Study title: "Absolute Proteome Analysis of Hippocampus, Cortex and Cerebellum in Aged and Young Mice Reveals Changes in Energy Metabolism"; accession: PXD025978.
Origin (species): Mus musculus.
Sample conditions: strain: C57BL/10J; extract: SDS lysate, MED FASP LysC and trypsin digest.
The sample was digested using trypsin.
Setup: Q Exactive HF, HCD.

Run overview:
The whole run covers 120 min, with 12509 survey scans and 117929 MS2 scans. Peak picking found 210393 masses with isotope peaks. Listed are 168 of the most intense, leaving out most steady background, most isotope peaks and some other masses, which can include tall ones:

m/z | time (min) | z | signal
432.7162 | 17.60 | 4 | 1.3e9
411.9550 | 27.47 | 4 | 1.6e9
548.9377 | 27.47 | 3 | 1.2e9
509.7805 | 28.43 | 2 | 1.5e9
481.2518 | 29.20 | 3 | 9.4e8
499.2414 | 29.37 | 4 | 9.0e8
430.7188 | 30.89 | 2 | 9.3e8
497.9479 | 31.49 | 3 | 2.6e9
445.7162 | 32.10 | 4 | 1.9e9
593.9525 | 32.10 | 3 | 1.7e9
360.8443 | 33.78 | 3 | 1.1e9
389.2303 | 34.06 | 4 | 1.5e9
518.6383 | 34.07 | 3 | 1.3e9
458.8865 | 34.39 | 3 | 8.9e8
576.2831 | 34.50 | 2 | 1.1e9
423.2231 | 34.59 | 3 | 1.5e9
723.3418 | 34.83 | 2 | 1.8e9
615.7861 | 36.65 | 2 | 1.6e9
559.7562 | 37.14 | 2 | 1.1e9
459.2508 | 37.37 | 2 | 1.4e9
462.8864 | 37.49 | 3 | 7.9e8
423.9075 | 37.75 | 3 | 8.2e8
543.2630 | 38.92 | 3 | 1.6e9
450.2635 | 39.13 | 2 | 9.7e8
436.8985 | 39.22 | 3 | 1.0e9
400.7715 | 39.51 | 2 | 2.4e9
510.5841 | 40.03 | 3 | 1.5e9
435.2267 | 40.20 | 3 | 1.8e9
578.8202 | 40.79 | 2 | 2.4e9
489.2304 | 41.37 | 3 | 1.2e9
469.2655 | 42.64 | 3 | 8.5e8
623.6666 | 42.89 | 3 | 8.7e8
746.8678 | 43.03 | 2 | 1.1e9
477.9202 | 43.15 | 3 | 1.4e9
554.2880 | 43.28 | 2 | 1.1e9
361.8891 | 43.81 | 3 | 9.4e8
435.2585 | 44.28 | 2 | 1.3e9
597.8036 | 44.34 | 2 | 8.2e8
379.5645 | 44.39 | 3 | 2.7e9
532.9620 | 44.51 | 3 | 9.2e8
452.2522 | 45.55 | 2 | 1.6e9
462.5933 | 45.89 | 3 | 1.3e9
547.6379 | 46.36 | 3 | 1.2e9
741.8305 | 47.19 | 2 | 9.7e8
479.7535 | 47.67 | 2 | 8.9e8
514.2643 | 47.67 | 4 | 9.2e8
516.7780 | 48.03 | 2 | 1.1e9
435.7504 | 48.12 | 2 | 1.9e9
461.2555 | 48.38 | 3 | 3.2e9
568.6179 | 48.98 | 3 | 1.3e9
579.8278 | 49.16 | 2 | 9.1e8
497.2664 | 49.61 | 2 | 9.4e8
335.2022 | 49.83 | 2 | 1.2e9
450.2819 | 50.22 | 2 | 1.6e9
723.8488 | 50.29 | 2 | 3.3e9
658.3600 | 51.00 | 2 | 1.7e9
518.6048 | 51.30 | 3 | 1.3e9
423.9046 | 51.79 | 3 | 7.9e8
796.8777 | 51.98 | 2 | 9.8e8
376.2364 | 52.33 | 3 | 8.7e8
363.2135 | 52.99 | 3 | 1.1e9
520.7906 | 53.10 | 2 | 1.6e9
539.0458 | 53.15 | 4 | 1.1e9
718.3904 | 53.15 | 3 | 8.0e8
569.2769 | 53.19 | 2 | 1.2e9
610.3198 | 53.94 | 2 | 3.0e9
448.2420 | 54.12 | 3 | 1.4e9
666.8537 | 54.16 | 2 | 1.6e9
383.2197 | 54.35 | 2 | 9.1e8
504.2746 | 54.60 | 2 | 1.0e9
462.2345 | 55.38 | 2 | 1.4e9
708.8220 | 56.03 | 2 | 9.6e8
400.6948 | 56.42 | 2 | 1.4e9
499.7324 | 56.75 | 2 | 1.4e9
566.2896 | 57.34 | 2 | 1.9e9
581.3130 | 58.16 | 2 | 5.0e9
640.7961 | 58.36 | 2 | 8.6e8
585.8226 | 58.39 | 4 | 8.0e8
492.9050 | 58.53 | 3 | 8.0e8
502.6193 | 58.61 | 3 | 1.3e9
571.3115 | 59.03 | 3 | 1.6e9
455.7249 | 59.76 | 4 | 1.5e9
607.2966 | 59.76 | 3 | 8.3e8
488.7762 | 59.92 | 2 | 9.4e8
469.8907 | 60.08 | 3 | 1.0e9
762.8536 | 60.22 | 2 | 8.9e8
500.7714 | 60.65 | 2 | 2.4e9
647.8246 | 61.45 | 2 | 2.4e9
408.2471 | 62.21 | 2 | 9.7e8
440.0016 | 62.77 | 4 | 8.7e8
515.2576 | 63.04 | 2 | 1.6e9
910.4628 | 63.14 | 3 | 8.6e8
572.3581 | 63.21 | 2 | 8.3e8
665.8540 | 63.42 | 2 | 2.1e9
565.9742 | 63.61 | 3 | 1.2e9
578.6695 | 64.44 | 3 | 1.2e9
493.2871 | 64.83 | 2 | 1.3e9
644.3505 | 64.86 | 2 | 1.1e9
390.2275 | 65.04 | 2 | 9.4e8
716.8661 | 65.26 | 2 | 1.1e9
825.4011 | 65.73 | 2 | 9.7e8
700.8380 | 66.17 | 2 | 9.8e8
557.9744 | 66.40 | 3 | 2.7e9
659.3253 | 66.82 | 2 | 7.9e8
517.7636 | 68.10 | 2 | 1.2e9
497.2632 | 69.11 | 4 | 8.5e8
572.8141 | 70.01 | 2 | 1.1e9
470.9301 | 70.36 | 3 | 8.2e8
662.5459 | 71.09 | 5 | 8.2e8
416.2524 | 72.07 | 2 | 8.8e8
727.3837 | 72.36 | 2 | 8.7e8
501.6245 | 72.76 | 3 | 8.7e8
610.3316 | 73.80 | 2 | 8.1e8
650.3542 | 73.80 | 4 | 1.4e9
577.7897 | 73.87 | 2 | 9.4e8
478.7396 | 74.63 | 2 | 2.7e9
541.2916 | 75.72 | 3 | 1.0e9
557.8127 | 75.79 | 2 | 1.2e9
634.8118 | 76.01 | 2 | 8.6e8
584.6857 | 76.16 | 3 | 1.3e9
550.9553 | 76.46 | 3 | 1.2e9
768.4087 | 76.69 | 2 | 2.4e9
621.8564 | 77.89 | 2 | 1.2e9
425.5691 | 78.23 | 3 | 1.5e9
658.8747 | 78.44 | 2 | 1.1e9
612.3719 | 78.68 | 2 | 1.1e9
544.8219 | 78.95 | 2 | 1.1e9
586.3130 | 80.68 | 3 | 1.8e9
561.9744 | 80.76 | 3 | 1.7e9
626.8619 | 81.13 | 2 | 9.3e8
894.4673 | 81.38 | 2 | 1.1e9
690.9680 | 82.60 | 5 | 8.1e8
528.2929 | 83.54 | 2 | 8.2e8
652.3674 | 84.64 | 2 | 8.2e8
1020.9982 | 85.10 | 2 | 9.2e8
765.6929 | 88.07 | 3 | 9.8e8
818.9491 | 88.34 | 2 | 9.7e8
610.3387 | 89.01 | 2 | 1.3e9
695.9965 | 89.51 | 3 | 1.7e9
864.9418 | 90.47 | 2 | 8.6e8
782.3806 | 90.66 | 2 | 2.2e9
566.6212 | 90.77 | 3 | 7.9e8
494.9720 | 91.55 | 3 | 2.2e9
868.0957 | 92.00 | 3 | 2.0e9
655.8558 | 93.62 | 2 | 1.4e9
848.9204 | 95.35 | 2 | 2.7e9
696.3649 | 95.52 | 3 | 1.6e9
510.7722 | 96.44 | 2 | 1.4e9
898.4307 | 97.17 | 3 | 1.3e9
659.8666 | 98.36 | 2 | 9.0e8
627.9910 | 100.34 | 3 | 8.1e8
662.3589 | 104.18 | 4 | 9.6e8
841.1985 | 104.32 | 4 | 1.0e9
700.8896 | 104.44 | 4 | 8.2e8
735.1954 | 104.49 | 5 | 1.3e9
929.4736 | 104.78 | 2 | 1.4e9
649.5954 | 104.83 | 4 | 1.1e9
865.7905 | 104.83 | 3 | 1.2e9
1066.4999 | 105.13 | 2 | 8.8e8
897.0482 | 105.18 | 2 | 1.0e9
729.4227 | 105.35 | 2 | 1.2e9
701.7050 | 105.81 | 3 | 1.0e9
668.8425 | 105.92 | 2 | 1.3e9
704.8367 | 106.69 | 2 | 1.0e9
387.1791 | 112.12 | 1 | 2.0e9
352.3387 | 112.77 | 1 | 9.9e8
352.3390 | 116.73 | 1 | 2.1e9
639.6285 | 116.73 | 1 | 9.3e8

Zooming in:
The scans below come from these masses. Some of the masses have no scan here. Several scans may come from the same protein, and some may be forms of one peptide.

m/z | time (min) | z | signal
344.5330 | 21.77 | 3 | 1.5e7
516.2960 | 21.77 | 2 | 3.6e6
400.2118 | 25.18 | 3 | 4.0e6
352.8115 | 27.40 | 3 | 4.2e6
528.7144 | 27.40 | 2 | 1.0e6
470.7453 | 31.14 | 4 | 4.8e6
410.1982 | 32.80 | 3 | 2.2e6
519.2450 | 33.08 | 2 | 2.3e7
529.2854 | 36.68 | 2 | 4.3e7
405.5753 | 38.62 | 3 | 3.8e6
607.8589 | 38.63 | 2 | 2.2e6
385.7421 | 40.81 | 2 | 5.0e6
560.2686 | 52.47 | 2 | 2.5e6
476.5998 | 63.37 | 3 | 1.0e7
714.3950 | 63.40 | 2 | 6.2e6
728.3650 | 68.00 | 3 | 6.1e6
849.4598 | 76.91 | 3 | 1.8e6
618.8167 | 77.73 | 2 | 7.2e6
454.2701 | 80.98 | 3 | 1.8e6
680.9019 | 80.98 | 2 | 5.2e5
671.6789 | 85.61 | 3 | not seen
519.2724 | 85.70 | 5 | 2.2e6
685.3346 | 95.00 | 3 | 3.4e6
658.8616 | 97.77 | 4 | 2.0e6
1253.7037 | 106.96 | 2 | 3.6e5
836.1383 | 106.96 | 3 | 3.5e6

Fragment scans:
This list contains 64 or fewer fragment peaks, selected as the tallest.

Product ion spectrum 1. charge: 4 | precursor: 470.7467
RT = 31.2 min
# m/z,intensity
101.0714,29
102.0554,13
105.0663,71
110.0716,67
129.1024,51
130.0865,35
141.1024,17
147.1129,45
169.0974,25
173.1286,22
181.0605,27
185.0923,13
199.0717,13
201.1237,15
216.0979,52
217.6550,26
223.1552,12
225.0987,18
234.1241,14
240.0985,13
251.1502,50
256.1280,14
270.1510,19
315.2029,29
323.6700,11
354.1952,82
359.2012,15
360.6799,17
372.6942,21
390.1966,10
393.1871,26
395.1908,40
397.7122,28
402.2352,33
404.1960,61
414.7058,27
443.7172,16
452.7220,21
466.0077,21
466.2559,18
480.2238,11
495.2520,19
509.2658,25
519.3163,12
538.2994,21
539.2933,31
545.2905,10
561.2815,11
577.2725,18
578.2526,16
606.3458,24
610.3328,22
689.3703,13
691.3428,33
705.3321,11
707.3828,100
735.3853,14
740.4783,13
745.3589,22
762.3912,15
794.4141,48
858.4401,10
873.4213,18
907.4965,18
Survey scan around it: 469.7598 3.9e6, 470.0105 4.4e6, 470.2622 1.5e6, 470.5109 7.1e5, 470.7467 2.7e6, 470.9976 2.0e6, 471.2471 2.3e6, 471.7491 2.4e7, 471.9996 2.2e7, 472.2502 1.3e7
Fragment annotation:
y1: 147.1129
y5: 519.3163
y6: 606.3458
y7: 735.3853
b6^2: 360.6799
b7^2: 404.1960
b8^2: 452.7220
b9^2: 509.2658
y1-18: 129.1024
y1-17: 130.0865
b7-18^2: 395.1908
b8-18^2: 443.7172
imm Q: 101.0714
imm E: 102.0554
imm H: 110.0716
Best hit: SRHNPQSPLQESSATLK
P(correct): 99%
Could also be: none

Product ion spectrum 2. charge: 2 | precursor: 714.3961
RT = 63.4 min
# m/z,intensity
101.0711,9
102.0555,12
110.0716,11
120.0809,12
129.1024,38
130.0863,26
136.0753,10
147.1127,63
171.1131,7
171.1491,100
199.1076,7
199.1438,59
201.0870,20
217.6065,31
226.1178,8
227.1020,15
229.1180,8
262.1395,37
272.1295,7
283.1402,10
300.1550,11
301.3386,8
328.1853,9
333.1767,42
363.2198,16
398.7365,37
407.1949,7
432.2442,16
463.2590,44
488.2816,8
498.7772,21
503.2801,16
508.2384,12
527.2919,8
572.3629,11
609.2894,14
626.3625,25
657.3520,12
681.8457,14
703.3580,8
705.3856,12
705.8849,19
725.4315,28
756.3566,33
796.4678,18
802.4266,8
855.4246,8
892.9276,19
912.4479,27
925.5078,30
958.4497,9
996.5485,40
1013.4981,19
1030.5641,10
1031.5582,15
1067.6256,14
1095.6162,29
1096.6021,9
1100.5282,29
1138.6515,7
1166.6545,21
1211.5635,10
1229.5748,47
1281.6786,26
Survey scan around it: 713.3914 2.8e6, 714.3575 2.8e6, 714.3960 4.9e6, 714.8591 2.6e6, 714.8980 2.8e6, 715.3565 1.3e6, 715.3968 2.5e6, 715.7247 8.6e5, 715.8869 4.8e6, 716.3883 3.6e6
Fragment annotation:
y1: 147.1127
y2: 262.1395
y3: 333.1767
y4: 432.2442
y5: 503.2801
y7: 703.3580
y8: 802.4266
b5: 527.2919
b6: 626.3625
b7: 725.4315
b7^2: 363.2198
b8: 796.4678
b8^2: 398.7365
b9: 925.5078
b9^2: 463.2590
b10: 996.5485
b10^2: 498.7772
b11: 1095.6162
b12: 1166.6545
b13: 1281.6786
y1-18: 129.1024
y1-17: 130.0863
y12-18: 1138.6515
a11: 1067.6256
precursor-18^2: 705.3856
precursor-17^2: 705.8849
internal VA: 171.1131
internal VV-28: 171.1491
internal VV: 199.1438
internal AE: 201.0870
internal VAE: 300.1550
imm E: 102.0555
Best hit: RDAALVVAEAVADK
P(correct): 99%
Could also be: none

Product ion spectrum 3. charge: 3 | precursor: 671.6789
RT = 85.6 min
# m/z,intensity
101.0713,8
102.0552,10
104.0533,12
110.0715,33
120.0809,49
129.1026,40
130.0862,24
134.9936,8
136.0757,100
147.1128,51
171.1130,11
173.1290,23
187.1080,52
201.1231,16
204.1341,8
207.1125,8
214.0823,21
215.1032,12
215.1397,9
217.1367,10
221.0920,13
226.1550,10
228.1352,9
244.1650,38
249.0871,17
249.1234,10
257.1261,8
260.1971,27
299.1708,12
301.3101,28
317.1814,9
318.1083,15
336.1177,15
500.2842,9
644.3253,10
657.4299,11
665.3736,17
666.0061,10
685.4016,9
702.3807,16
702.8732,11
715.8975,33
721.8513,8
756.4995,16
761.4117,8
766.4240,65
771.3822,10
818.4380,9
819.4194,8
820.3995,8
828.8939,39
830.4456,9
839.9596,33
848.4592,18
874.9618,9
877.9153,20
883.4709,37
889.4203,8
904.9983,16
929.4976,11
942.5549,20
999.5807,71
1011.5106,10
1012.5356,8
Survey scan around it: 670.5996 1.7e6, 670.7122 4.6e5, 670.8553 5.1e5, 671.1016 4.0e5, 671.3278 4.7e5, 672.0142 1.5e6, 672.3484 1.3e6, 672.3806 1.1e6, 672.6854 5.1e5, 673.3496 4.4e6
Fragment annotation:
y1: 147.1128
y2: 244.1650
y6: 685.4016
y7: 848.4592
y8: 1011.5106
y12^2: 761.4117
y13^2: 818.4380
b2: 215.1032
b7: 889.4203
b12^2: 771.3822
b13^2: 828.8939
y1-18: 129.1026
y1-17: 130.0862
y2-18: 226.1550
y7-18: 830.4456
a2: 187.1080
precursor-17^3: 666.0061
imm H: 110.0715
imm F: 120.0809
imm Y: 136.0757
Best hit: DVYNHFLLYYGRDIPK
P(correct): 99%
Could also be: none

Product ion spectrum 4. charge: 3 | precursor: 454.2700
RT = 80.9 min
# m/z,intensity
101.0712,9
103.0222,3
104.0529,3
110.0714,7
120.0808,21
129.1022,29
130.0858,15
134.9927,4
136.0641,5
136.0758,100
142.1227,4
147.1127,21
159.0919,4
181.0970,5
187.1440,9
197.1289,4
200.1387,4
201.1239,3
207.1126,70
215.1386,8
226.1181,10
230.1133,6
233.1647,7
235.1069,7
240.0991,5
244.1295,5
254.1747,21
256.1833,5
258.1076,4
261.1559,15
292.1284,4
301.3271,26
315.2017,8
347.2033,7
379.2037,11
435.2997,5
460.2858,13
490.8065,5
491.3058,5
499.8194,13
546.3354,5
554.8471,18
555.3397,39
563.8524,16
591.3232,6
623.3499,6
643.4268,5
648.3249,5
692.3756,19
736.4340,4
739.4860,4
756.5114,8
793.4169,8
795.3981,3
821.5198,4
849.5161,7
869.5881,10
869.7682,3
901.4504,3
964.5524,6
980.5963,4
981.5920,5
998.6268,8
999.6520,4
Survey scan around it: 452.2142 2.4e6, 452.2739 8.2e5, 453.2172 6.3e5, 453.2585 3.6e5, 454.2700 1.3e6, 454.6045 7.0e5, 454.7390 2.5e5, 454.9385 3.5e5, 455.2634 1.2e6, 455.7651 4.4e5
Fragment annotation:
y1: 147.1127
y2: 261.1559
y5: 643.4268
y6: 756.5114
y7: 869.5881
y7^2: 435.2997
y8: 998.6268
y8^2: 499.8194
y9^2: 563.8524
b2: 235.1069
y1-18: 129.1022
y1-17: 130.0858
y2-17: 244.1295
y6-17: 739.4860
y8-17: 981.5920
y8-18^2: 490.8065
y8-17^2: 491.3058
y9-18^2: 554.8471
y9-17^2: 555.3397
a2: 207.1126
internal QE-28: 230.1133
internal QE-18: 240.0991
internal QE: 258.1076
internal YQ: 292.1284
imm Q: 101.0712
imm Y: 136.0758
Best hit: AYQELLRLINK
P(correct): 99%
Could also be: none

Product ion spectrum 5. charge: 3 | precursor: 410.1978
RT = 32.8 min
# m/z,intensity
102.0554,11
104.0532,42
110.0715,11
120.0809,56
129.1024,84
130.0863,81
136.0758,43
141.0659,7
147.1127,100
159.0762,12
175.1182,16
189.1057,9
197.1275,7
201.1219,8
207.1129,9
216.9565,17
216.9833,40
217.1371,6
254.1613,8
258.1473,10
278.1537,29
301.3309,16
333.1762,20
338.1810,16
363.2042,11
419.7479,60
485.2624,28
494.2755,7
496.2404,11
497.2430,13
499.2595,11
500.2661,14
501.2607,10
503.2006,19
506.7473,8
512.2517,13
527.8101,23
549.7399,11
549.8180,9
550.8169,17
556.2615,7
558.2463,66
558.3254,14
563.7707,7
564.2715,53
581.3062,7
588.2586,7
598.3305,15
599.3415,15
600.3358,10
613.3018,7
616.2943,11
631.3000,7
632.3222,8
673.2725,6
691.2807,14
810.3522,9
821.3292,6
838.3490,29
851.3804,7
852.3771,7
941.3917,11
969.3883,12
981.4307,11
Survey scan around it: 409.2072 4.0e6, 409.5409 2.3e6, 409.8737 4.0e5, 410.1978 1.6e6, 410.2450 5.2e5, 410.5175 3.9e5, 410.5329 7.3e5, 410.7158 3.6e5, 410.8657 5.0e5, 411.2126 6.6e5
Fragment annotation:
y1: 147.1127
y2: 278.1537
y4: 512.2517
y5: 613.3018
y8^2: 506.7473
b4: 501.2607
y1-18: 129.1024
y1-17: 130.0863
y9-17^2: 549.7399
a2: 189.1057
internal CRQD: 503.2006
imm M: 104.0532
imm F: 120.0809
Best hit: ICRQDTSFMK
P(correct): 99%
Could also be: none

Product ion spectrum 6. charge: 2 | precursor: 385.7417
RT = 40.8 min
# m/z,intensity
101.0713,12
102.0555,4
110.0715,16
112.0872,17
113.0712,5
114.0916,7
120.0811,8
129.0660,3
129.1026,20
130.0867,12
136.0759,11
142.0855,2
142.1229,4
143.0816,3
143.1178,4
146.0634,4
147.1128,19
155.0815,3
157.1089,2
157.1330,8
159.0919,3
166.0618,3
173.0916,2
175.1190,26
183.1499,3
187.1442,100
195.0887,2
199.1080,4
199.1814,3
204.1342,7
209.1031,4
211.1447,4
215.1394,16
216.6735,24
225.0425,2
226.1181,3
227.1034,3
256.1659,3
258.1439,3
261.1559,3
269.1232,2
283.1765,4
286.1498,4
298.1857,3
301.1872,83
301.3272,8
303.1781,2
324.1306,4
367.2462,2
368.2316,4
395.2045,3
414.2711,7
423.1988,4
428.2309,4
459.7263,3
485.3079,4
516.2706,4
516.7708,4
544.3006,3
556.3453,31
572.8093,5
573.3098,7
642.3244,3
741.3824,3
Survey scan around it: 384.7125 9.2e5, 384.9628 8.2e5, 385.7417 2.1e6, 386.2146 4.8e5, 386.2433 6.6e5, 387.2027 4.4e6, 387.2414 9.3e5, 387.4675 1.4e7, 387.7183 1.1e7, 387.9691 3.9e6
Fragment annotation:
y1: 147.1128
y2: 204.1342
y3: 301.1872
y4: 414.2711
y5: 485.3079
y6: 556.3453
b2: 215.1394
y1-18: 129.1026
y1-17: 130.0867
y3-18: 283.1765
a2: 187.1442
internal AA: 143.0816
internal PG: 155.0815
internal LP-28: 183.1499
internal LP: 211.1447
internal IAA: 256.1659
Best hit: TIAALPGK
P(correct): 99%
Could also be: none

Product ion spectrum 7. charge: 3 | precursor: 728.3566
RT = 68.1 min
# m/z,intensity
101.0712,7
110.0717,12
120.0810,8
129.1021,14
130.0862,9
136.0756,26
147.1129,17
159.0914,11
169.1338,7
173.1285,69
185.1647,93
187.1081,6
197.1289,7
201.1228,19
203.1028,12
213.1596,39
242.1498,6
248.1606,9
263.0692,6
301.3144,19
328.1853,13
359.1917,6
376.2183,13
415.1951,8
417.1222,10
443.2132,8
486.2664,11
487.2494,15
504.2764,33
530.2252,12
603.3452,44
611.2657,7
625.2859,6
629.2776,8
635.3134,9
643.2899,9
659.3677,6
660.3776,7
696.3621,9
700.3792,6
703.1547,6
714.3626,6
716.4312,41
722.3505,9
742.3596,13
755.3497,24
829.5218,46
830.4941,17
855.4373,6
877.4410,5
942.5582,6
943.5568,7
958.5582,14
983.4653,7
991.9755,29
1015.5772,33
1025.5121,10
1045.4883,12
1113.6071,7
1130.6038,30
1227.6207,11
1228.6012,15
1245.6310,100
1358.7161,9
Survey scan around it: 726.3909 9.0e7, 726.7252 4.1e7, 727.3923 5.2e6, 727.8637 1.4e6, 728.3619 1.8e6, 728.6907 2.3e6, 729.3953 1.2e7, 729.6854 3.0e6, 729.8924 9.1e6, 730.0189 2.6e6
Fragment annotation:
y1: 147.1129
y6: 755.3497
y14^2: 877.4410
y16^2: 991.9755
b2: 201.1228
b10: 1113.6071
y1-18: 129.1021
y1-17: 130.0862
a2: 173.1285
precursor-18^3: 722.3505
imm Q: 101.0712
imm H: 110.0717
imm W: 159.0914
Best hit: TVNDELRATIWEPQHMDK
P(correct): 90%
Could also be: none

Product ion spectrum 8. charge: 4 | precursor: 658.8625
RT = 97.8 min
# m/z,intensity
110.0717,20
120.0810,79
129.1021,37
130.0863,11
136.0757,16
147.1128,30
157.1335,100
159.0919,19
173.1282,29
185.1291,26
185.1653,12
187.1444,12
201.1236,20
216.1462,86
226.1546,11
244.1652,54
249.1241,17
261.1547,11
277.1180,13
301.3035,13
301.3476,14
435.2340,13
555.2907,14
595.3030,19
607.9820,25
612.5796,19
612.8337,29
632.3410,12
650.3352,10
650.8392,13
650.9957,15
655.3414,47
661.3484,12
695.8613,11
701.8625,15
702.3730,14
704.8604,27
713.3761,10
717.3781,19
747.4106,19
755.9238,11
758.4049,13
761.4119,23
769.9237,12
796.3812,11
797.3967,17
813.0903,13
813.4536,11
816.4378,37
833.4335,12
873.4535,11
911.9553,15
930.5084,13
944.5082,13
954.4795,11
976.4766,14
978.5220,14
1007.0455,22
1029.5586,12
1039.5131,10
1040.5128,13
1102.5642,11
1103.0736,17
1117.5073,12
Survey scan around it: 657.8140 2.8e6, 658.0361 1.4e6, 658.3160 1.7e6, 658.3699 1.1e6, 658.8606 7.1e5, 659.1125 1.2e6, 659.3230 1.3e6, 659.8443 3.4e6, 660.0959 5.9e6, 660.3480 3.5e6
Fragment annotation:
y1: 147.1128
y2: 244.1652
y6: 797.3967
y11^2: 701.8625
y12^2: 758.4049
y14^2: 873.4535
y16^2: 978.5220
y17^2: 1007.0455
y18^3: 717.3781
y21^3: 816.4378
y21^4: 612.5796
b2: 185.1291
y1-18: 129.1021
y1-17: 130.0863
y2-18: 226.1546
a2: 157.1335
internal PSLH: 435.2340
imm H: 110.0717
imm F: 120.0810
imm Y: 136.0757
y21^4+i: 612.8337
Best hit: AIPSLHGPLMVLNHVVRQDYFPK as its M+1 isotope
P(correct): 90%
Could also be: none

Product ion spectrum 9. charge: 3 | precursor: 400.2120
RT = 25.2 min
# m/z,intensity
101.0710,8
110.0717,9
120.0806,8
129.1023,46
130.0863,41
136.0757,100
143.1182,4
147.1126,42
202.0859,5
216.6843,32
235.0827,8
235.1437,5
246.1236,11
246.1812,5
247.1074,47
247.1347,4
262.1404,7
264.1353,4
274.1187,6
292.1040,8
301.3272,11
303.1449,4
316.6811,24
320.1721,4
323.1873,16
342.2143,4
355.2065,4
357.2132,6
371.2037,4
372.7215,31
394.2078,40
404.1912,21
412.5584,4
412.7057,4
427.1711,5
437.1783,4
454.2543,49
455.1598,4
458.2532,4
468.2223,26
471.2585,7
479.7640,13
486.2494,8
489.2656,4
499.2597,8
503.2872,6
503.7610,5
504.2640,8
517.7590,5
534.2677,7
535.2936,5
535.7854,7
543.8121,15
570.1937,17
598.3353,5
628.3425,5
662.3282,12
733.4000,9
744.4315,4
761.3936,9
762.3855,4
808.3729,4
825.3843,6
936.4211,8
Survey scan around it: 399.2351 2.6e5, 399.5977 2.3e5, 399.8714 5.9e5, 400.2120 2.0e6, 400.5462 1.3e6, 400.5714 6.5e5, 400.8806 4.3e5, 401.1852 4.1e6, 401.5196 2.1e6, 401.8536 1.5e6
Fragment annotation:
y1: 147.1126
y2: 246.1812
y4: 489.2656
y5^2: 323.1873
y6: 744.4315
y6^2: 372.7215
y7^2: 454.2543
y8^2: 535.7854
b6: 825.3843
y1-18: 129.1023
y1-17: 130.0863
y3-17: 357.2132
y4-18: 471.2585
y5-17: 628.3425
b2-18: 274.1187
b3-18: 437.1783
b6-18^2: 404.1912
b7-17: 936.4211
b7-18^2: 468.2223
b8-18^2: 517.7590
a1: 101.0710
a2: 264.1353
precursor-18^3: 394.2078
internal VRD: 371.2037
internal VRDQ: 499.2597
internal YVRD: 534.2677
imm Y: 136.0757
Best hit: QYYVRDQVK
P(correct): 99%
Could also be: none

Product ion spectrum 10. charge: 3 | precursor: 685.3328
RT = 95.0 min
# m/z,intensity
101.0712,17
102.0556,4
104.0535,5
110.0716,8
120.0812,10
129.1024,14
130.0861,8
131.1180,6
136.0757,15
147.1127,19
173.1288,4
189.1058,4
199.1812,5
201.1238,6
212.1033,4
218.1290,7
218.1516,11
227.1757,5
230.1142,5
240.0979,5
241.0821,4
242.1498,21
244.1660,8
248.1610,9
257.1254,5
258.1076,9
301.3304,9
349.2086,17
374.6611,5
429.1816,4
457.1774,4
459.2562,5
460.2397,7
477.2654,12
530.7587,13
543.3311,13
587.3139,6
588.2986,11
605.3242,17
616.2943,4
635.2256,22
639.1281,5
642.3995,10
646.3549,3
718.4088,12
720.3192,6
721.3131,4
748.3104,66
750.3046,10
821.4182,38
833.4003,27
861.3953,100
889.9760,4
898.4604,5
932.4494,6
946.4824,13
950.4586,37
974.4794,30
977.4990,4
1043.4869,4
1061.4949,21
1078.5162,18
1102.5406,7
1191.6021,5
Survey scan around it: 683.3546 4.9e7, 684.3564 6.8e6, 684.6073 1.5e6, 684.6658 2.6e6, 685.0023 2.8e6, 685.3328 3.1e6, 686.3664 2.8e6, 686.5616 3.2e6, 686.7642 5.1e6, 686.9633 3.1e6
Fragment annotation:
y1: 147.1127
y2: 248.1610
y3: 349.2086
y4: 477.2654
y5: 605.3242
y6: 718.4088
y7: 821.4182
y8: 950.4586
y9: 1078.5162
y10: 1191.6021
b5: 635.2256
b6: 748.3104
b6^2: 374.6611
b7: 861.3953
b8: 974.4794
b9: 1102.5406
b10^2: 616.2943
y1-18: 129.1024
y1-17: 130.0861
y4-18: 459.2562
y4-17: 460.2397
y5-18: 587.3139
y5-17: 588.2986
y8-18: 932.4494
y9-17: 1061.4949
y9-18^2: 530.7587
a6: 720.3192
a7: 833.4003
a8: 946.4824
internal LL-28: 199.1812
internal QT-18: 212.1033
internal LL: 227.1757
internal QT: 230.1142
internal QE-18: 240.0979
internal LQ: 242.1498
internal QQ: 257.1254
internal QE: 258.1076
imm Q: 101.0712
imm E: 102.0556
imm M: 104.0535
Best hit: MRDCELLLQECIQQTTK as its M+2 isotope
P(correct): 90%
Could also be: none

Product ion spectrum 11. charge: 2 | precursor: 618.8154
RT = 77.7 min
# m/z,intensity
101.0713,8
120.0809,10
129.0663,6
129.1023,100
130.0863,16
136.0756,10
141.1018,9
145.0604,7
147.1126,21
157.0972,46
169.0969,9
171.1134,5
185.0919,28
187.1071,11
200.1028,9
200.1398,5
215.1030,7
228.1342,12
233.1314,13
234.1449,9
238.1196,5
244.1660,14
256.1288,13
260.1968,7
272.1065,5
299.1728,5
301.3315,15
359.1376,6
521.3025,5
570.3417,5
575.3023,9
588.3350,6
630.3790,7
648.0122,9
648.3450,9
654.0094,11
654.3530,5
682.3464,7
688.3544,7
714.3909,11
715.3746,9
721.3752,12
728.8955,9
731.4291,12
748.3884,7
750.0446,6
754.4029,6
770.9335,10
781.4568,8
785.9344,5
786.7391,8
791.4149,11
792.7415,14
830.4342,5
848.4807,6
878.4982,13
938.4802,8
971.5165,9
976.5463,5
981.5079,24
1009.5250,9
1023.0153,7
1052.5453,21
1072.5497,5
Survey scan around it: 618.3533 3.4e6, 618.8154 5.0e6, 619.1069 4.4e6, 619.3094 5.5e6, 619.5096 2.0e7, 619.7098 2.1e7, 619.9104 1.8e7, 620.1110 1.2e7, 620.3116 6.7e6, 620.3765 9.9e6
Fragment annotation:
y1: 147.1126
y2: 260.1968
y5: 630.3790
y6: 731.4291
y7: 878.4982
y8: 981.5079
y9: 1052.5453
y10^2: 575.3023
b2: 185.0919
b3: 256.1288
b4: 359.1376
y1-18: 129.1023
y1-17: 130.0863
b3-18: 238.1196
a2: 157.0972
a3: 228.1342
internal PAC: 272.1065
imm Q: 101.0713
imm F: 120.0809
Best hit: SPACFTLQELK
P(correct): 99%
Could also be: none

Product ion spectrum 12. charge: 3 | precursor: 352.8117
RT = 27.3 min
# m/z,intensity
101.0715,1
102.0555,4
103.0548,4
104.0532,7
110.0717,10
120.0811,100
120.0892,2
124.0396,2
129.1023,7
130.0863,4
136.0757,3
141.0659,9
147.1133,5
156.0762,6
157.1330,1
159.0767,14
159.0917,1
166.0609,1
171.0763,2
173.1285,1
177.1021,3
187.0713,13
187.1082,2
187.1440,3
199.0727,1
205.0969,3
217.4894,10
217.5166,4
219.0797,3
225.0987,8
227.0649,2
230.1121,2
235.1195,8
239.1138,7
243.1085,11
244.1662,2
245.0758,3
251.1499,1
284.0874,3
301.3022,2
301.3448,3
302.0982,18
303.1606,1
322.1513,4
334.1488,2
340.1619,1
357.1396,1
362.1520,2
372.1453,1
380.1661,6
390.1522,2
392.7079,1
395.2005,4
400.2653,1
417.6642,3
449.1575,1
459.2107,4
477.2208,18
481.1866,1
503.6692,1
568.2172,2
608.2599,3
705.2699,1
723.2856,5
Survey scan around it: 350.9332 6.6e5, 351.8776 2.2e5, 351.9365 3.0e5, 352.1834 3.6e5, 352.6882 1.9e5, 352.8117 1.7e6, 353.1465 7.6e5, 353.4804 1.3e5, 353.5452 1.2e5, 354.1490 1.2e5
Fragment annotation:
y1: 156.0762
y2: 243.1085
y3: 380.1661
y4: 477.2208
y4^2: 239.1138
y5: 608.2599
y6: 723.2856
y6^2: 362.1520
b2: 205.0969
y2-18: 225.0987
y4-18: 459.2107
y4-18^2: 230.1121
y6-18: 705.2699
y7-18^2: 417.6642
a2: 177.1021
internal GE-28: 159.0767
internal GE: 187.0713
internal ED-18: 227.0649
internal PH: 235.1195
internal ED: 245.0758
internal GED-18: 284.0874
internal GED: 302.0982
internal PHS: 322.1513
internal DMPH: 481.1866
imm E: 102.0555
imm M: 104.0532
imm H: 110.0717
imm F: 120.0811
Best hit: FGEDMPHSH
P(correct): 99%
Could also be: none

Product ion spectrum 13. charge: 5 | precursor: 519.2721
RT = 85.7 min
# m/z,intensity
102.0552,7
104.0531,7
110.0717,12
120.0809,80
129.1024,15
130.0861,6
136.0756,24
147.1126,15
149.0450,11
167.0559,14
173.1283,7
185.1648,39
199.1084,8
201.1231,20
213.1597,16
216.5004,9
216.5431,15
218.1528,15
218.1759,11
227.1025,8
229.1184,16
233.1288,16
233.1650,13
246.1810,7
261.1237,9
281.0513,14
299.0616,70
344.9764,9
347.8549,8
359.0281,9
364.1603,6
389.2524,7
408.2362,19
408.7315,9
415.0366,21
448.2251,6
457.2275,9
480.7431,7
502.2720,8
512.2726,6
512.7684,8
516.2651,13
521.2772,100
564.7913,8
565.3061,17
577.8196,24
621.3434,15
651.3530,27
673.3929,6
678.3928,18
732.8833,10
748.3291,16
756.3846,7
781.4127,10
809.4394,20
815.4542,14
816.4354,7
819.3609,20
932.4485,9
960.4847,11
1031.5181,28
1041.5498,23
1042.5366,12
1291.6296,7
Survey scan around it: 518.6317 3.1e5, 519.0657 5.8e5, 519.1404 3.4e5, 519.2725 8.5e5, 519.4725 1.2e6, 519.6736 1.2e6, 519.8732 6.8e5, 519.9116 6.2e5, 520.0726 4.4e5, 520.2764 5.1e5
Fragment annotation:
y1: 147.1126
y4: 565.3061
y5: 678.3928
y6: 815.4542
y6^2: 408.2362
y8: 1041.5498
y8^2: 521.2772
y8^3: 347.8549
y9^2: 577.8196
y10^2: 651.3530
y11^2: 732.8833
y12^2: 781.4127
b2: 213.1597
b8: 960.4847
b8^2: 480.7431
b9: 1031.5181
b9^2: 516.2651
b10^2: 564.7913
b11: 1291.6296
y1-18: 129.1024
y1-17: 130.0861
y8-18^2: 512.2726
y8-17^2: 512.7684
a2: 185.1648
internal PE-28: 199.1084
internal PE: 227.1025
internal PY-28: 233.1288
internal PY: 261.1237
internal PEH: 364.1603
imm E: 102.0552
imm M: 104.0531
imm H: 110.0717
imm F: 120.0809
imm Y: 136.0756
Best hit: VIETRTMEAPYFLPEHIFRDK
P(correct): 99%
Could also be: none

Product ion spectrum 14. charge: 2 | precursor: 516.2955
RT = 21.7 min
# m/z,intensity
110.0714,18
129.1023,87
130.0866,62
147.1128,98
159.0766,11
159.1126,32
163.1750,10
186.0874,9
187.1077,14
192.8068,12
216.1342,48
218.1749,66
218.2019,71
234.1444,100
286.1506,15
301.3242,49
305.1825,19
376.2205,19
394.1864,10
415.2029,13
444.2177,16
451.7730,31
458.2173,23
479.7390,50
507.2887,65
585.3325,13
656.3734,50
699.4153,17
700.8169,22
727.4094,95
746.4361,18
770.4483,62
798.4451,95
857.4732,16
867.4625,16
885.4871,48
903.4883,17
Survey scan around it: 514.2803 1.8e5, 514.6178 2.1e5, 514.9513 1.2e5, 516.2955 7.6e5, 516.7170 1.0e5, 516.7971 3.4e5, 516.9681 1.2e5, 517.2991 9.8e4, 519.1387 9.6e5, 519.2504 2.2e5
Fragment annotation:
y1: 147.1128
y2: 234.1444
y3: 305.1825
y4: 376.2205
y8: 746.4361
y9^2: 451.7730
b2: 286.1506
b5: 585.3325
b6: 656.3734
b7: 727.4094
b8: 798.4451
b9: 885.4871
y1-18: 129.1023
y1-17: 130.0866
y2-18: 216.1342
b9-18: 867.4625
a7: 699.4153
a8: 770.4483
precursor-18^2: 507.2887
internal AS: 159.0766
internal SV-28: 159.1126
internal SV: 187.1077
Best hit: ERISVAAASK
P(correct): 99%
Could also be: none

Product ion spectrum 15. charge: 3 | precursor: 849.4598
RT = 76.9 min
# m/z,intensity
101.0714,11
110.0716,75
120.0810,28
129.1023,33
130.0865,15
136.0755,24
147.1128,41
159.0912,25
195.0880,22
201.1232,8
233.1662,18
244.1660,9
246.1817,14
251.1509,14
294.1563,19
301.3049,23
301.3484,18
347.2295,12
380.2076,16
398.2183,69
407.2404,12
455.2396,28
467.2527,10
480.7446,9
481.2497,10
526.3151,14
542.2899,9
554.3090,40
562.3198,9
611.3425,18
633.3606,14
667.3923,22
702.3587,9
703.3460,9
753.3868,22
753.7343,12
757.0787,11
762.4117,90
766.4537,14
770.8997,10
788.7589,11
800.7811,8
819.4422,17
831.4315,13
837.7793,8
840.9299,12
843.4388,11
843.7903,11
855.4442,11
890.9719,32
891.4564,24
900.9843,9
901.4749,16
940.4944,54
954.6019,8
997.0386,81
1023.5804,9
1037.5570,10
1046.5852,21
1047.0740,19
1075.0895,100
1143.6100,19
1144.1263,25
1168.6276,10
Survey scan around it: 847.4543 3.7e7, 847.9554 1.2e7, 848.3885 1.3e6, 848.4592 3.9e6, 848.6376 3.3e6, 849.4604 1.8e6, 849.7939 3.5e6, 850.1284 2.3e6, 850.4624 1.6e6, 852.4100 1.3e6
Fragment annotation:
y1: 147.1128
y2: 246.1817
y3: 347.2295
y5: 562.3198
y6: 633.3606
y10: 1037.5570
y15^2: 762.4117
y17^2: 855.4442
y18^2: 890.9719
y19^2: 940.4944
y20^2: 997.0386
y22^2: 1075.0895
y23^2: 1143.6100
b3: 398.2183
b4: 455.2396
b5: 554.3090
b6: 667.3923
b7: 766.4537
b17^2: 819.4422
y1-18: 129.1023
y1-17: 130.0865
b3-18: 380.2076
a2: 233.1662
a5: 526.3151
precursor-17^3: 843.7903
internal HG: 195.0880
internal TV: 201.1232
internal LH: 251.1509
internal HGV: 294.1563
internal LHGV: 407.2404
imm Q: 101.0714
imm H: 110.0716
imm F: 120.0810
imm Y: 136.0755
Best hit: FLHGVIVAADSRATAGAYIASQTVK
P(correct): 99%
Could also be: none

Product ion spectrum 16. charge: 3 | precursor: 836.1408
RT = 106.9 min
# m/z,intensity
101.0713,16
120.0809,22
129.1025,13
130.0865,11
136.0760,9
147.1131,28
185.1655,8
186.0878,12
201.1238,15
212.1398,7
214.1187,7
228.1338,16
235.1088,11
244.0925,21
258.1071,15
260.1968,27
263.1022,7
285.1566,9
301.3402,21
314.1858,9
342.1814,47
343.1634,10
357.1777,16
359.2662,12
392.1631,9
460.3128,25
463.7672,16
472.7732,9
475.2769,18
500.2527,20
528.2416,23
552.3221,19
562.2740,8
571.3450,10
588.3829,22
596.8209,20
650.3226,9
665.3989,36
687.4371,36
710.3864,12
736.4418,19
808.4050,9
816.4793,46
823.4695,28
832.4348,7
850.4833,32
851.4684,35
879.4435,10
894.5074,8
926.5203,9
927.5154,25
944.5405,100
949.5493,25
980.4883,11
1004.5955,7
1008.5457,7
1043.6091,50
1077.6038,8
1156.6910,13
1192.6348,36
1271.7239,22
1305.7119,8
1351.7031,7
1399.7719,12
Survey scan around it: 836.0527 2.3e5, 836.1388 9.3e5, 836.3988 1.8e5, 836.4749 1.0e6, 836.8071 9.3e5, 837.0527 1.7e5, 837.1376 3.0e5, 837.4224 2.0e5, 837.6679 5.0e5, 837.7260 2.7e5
Fragment annotation:
y1: 147.1131
y2: 260.1968
y3: 359.2662
y4: 460.3128
y6: 687.4371
y7: 816.4793
y8: 944.5405
y8^2: 472.7732
y9: 1043.6091
y10: 1156.6910
y11: 1271.7239
y12: 1399.7719
y19^2: 1077.6038
b5: 500.2527
b7: 710.3864
b8: 823.4695
b9: 894.5074
b10: 1008.5457
y1-18: 129.1025
y1-17: 130.0865
y5-17: 571.3450
y8-18: 926.5203
y8-17: 927.5154
y8-18^2: 463.7672
a3: 228.1338
internal AN: 186.0878
internal TV: 201.1238
internal NV: 214.1187
internal QD: 244.0925
internal QE: 258.1071
internal ANV: 285.1566
internal PPF: 342.1814
internal VQD: 343.1634
internal QDL: 357.1777
internal PPFPLI: 665.3989
imm Q: 101.0713
imm F: 120.0809
Best hit: ASPPFPLIANVQDLVQEVQTVLK
P(correct): 90%
Could also be: none

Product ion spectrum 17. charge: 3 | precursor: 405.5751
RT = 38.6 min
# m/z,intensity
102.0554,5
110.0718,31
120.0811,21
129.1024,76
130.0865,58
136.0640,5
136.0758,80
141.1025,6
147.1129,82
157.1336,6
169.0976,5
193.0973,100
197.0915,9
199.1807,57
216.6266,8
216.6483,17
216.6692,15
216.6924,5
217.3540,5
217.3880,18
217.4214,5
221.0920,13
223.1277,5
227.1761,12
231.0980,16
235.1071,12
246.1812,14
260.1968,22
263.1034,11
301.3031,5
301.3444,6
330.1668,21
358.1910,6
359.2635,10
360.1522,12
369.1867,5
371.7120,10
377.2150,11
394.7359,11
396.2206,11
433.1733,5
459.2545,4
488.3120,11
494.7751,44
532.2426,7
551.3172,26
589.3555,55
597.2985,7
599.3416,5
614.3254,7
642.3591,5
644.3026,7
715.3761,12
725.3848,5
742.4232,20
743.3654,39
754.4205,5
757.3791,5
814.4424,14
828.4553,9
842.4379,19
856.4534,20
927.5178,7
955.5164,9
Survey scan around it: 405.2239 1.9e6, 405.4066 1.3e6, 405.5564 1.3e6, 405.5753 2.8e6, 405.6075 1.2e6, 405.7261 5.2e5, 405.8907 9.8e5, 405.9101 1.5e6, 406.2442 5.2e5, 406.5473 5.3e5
Fragment annotation:
y1: 147.1129
y2: 246.1812
y7^2: 394.7359
y8^2: 459.2545
y9^2: 494.7751
y10^2: 551.3172
b2: 227.1761
y1-18: 129.1024
y1-17: 130.0865
a2: 199.1807
imm E: 102.0554
Best hit: LLAEARESVVK
P(correct): 99%
Could also be: none

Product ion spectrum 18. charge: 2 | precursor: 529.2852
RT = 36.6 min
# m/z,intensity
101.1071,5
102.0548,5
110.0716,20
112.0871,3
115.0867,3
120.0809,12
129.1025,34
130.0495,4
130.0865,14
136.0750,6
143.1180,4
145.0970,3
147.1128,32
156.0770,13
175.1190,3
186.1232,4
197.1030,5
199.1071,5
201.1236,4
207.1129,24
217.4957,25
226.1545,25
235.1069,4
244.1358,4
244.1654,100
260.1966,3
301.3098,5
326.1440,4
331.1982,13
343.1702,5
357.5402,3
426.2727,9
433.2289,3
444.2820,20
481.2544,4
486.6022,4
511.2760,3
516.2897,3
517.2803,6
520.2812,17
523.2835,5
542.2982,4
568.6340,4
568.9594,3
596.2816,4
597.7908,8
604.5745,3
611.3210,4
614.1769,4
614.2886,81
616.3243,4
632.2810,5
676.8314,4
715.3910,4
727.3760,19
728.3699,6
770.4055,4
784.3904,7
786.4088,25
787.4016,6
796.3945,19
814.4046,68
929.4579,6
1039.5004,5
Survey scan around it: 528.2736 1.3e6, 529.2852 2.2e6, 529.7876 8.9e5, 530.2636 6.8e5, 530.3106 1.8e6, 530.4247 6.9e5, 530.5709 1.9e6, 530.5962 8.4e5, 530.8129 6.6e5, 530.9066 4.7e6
Fragment annotation:
y1: 147.1128
y2: 244.1654
y3: 331.1982
y4: 444.2820
y6: 616.3243
y7: 715.3910
b1: 130.0495
b3: 343.1702
b6: 614.2886
b7: 727.3760
b8: 814.4046
y1-18: 129.1025
y1-17: 130.0865
y2-18: 226.1545
y4-18: 426.2727
b3-17: 326.1440
b5-18: 481.2544
b6-18: 596.2816
b8-18: 796.3945
a1: 102.0548
a8: 786.4088
precursor-18^2: 520.2812
internal LS: 201.1236
imm K: 101.1071
imm R-17: 112.0871
Best hit: [Acetyl]-SGRVGDLSPK
P(correct): 99%
Could also be: none

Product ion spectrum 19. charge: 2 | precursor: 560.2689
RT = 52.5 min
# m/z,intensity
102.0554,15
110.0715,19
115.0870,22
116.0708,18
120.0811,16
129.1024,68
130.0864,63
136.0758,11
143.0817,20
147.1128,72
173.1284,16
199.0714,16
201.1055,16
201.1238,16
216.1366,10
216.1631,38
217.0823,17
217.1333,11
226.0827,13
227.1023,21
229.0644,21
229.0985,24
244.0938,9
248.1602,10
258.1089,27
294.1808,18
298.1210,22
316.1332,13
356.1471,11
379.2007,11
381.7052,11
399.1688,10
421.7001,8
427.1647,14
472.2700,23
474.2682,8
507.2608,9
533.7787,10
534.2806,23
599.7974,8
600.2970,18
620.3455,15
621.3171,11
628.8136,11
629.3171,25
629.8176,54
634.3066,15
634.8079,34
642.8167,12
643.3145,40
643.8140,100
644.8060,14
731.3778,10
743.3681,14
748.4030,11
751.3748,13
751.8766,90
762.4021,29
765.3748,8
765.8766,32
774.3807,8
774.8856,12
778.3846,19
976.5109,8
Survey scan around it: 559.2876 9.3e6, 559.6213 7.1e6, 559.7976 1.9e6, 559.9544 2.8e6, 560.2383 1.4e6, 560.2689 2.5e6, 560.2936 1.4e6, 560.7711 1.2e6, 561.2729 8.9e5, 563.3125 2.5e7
Fragment annotation:
y1: 147.1128
y2: 294.1808
y6: 762.4021
y6^2: 381.7052
b2: 244.0938
y1-18: 129.1024
y1-17: 130.0864
b2-18: 226.0827
a1: 102.0554
imm F: 120.0811
Best hit: ENNPEEIFK
P(correct): 99%
Could also be: none
Another precursor seems to contribute: AADLQIQMTK, 2+, precursor 559.80. Ions: b2 143.0817, y2 248.1602, b3 258.1089, y3 379.2007, y4 507.2608, y5 620.3455, y6 748.4030, y8 976.5109

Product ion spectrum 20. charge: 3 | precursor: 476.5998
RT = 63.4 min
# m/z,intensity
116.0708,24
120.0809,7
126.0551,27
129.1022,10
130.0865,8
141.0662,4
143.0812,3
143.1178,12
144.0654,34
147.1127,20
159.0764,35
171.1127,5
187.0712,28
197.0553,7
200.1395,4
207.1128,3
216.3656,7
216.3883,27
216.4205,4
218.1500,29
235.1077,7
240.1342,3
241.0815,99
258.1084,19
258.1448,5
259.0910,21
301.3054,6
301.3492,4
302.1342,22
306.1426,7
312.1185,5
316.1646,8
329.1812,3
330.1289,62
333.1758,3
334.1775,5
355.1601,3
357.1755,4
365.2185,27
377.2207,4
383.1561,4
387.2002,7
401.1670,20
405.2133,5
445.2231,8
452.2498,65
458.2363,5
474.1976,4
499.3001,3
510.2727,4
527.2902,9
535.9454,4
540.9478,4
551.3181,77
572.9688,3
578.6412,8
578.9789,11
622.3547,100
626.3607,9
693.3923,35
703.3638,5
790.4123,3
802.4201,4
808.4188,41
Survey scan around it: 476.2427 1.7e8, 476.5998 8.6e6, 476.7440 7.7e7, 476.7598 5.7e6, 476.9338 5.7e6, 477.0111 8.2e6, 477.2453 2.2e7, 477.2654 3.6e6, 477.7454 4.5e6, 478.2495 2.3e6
The same neutral mass as scan 2, in a different charge state and at about the same time. The peaks in common include scan 2's b5, b6, y1, y3, y7 and y8.
Fragment annotation:
y1: 147.1127
y3: 333.1758
y7: 703.3638
y8: 802.4201
b5: 527.2902
b6: 626.3607
y1-18: 129.1022
y1-17: 130.0865
b5-17: 510.2727
a5: 499.3001
Best hit: RDAALVVAEAVADK
P(correct): 85%
Could also be: RDAALVVAEAVDAK (5%)
The order of two neighbouring residues is in doubt.

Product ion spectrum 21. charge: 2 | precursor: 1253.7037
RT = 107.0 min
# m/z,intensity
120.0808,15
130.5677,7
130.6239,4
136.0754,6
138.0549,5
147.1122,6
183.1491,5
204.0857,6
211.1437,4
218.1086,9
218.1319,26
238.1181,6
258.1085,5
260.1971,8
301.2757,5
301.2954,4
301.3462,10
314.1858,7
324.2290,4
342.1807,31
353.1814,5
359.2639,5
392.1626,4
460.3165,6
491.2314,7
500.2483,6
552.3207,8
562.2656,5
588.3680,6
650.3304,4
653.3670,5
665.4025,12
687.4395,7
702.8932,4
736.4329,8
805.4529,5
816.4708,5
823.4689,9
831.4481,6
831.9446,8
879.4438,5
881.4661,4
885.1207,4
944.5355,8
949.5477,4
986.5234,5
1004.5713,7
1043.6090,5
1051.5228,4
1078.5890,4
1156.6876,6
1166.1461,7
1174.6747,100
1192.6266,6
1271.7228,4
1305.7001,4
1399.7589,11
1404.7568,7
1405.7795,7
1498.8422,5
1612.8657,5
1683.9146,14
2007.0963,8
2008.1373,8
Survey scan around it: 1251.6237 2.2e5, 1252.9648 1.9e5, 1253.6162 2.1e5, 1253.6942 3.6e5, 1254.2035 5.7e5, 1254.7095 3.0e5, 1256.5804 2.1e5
Same neutral mass as scan 16, at another charge and at about the same time. Shared peaks include scan 16's y4, y6, y7, y8, y9, y10, y11 and y12.
Fragment annotation:
y1: 147.1122
y2: 260.1971
y3: 359.2639
y4: 460.3165
y5: 588.3680
y6: 687.4395
y7: 816.4708
y8: 944.5355
y9: 1043.6090
y10: 1156.6876
y11: 1271.7228
y12: 1399.7589
y13: 1498.8422
y14: 1612.8657
y15: 1683.9146
y21^2: 1174.6747
b4: 353.1814
b5: 500.2483
b8: 823.4689
y21-17^2: 1166.1461
b3-18: 238.1181
b8-18: 805.4529
internal PL-28: 183.1491
internal PL: 211.1437
internal QE: 258.1085
internal PLI: 324.2290
internal PPF: 342.1807
internal PPFPLI: 665.4025
imm F: 120.0808
Best hit: ASPPFPLIANVQDLVQEVQTVLK
P(correct): 99%
Could also be: none

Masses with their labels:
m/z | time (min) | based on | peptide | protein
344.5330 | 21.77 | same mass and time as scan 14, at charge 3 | ERISVAAASK | Psmb5
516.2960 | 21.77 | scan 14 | ERISVAAASK | Psmb5
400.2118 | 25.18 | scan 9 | QYYVRDQVK | Sec14l2
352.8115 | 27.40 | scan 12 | FGEDMPHSH | Hdac6
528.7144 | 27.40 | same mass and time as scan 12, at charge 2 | FGEDMPHSH | Hdac6
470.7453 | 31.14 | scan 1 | SRHNPQSPLQESSATLK | Hdac6
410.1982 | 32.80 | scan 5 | ICRQDTSFMK | Efr3a
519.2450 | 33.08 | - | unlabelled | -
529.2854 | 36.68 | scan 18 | [Acetyl]-SGRVGDLSPK | Sec14l2
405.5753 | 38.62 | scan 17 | LLAEARESVVK | Supt6h
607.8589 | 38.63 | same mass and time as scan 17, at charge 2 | LLAEARESVVK | Supt6h
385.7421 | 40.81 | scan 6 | TIAALPGK | Hdac6
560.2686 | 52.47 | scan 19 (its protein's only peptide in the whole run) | ENNPEEIFK | Hemk2 (rests on one peptide)
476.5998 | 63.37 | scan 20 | RDAALVVAEAVADK | Rangap1
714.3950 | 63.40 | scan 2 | RDAALVVAEAVADK | Rangap1
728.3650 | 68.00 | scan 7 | TVNDELRATIWEPQHMDK | Efr3a
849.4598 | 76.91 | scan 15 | FLHGVIVAADSRATAGAYIASQTVK | Psmb5
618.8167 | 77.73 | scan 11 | SPACFTLQELK | Rangap1
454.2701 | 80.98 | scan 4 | AYQELLRLINK | Pals1
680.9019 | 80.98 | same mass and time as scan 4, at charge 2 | AYQELLRLINK | Pals1
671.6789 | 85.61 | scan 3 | DVYNHFLLYYGRDIPK | Supt6h
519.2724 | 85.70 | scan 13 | VIETRTMEAPYFLPEHIFRDK | Efr3a
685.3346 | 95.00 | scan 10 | MRDCELLLQECIQQTTK as its M+2 isotope | Sec14l2
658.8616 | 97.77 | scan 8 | AIPSLHGPLMVLNHVVRQDYFPK as its M+1 isotope | Rangap1
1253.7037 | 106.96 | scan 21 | ASPPFPLIANVQDLVQEVQTVLK | Pals1
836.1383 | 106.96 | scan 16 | ASPPFPLIANVQDLVQEVQTVLK | Pals1

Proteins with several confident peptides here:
- Scans 1, 6 and 12: 3 peptides of Protein deacetylase HDAC6 (Hdac6, Q9Z2V5). These scans cover residues 15-31, 881-888 and 1141-1149 of its 1149 residues.
- Scans 2, 8, 11 and 20: 3 peptides of Ran GTPase-activating protein 1 (Rangap1, P46061). These scans cover residues 138-148, 307-320 and 533-555 of its 589 residues.
- Scans 3 and 17: 2 peptides of Transcription elongation factor SPT6 (Supt6h, Q62383). These scans cover residues 462-477 and 733-743 of its 1726 residues.
- Scans 4, 16 and 21: 2 peptides of Protein PALS1 (Pals1, Q9JLB2). These scans cover residues 176-198 and 651-661 of its 675 residues.
- Scans 5, 7 and 13: 3 peptides of Protein EFR3 homolog A (Efr3a, Q8BG67). These scans cover residues 179-196, 513-522 and 622-642 of its 819 residues.
- Scans 9, 10 and 18: 3 peptides of SEC14-like protein 2 (Sec14l2, Q99J08). These scans cover residues 2-11, 125-141 and 267-275 of its 403 residues.
- Scans 14 and 15: 2 peptides of Proteasome subunit beta type-5 (Psmb5, O55234). These scans cover residues 67-91 and 131-140 of its 264 residues.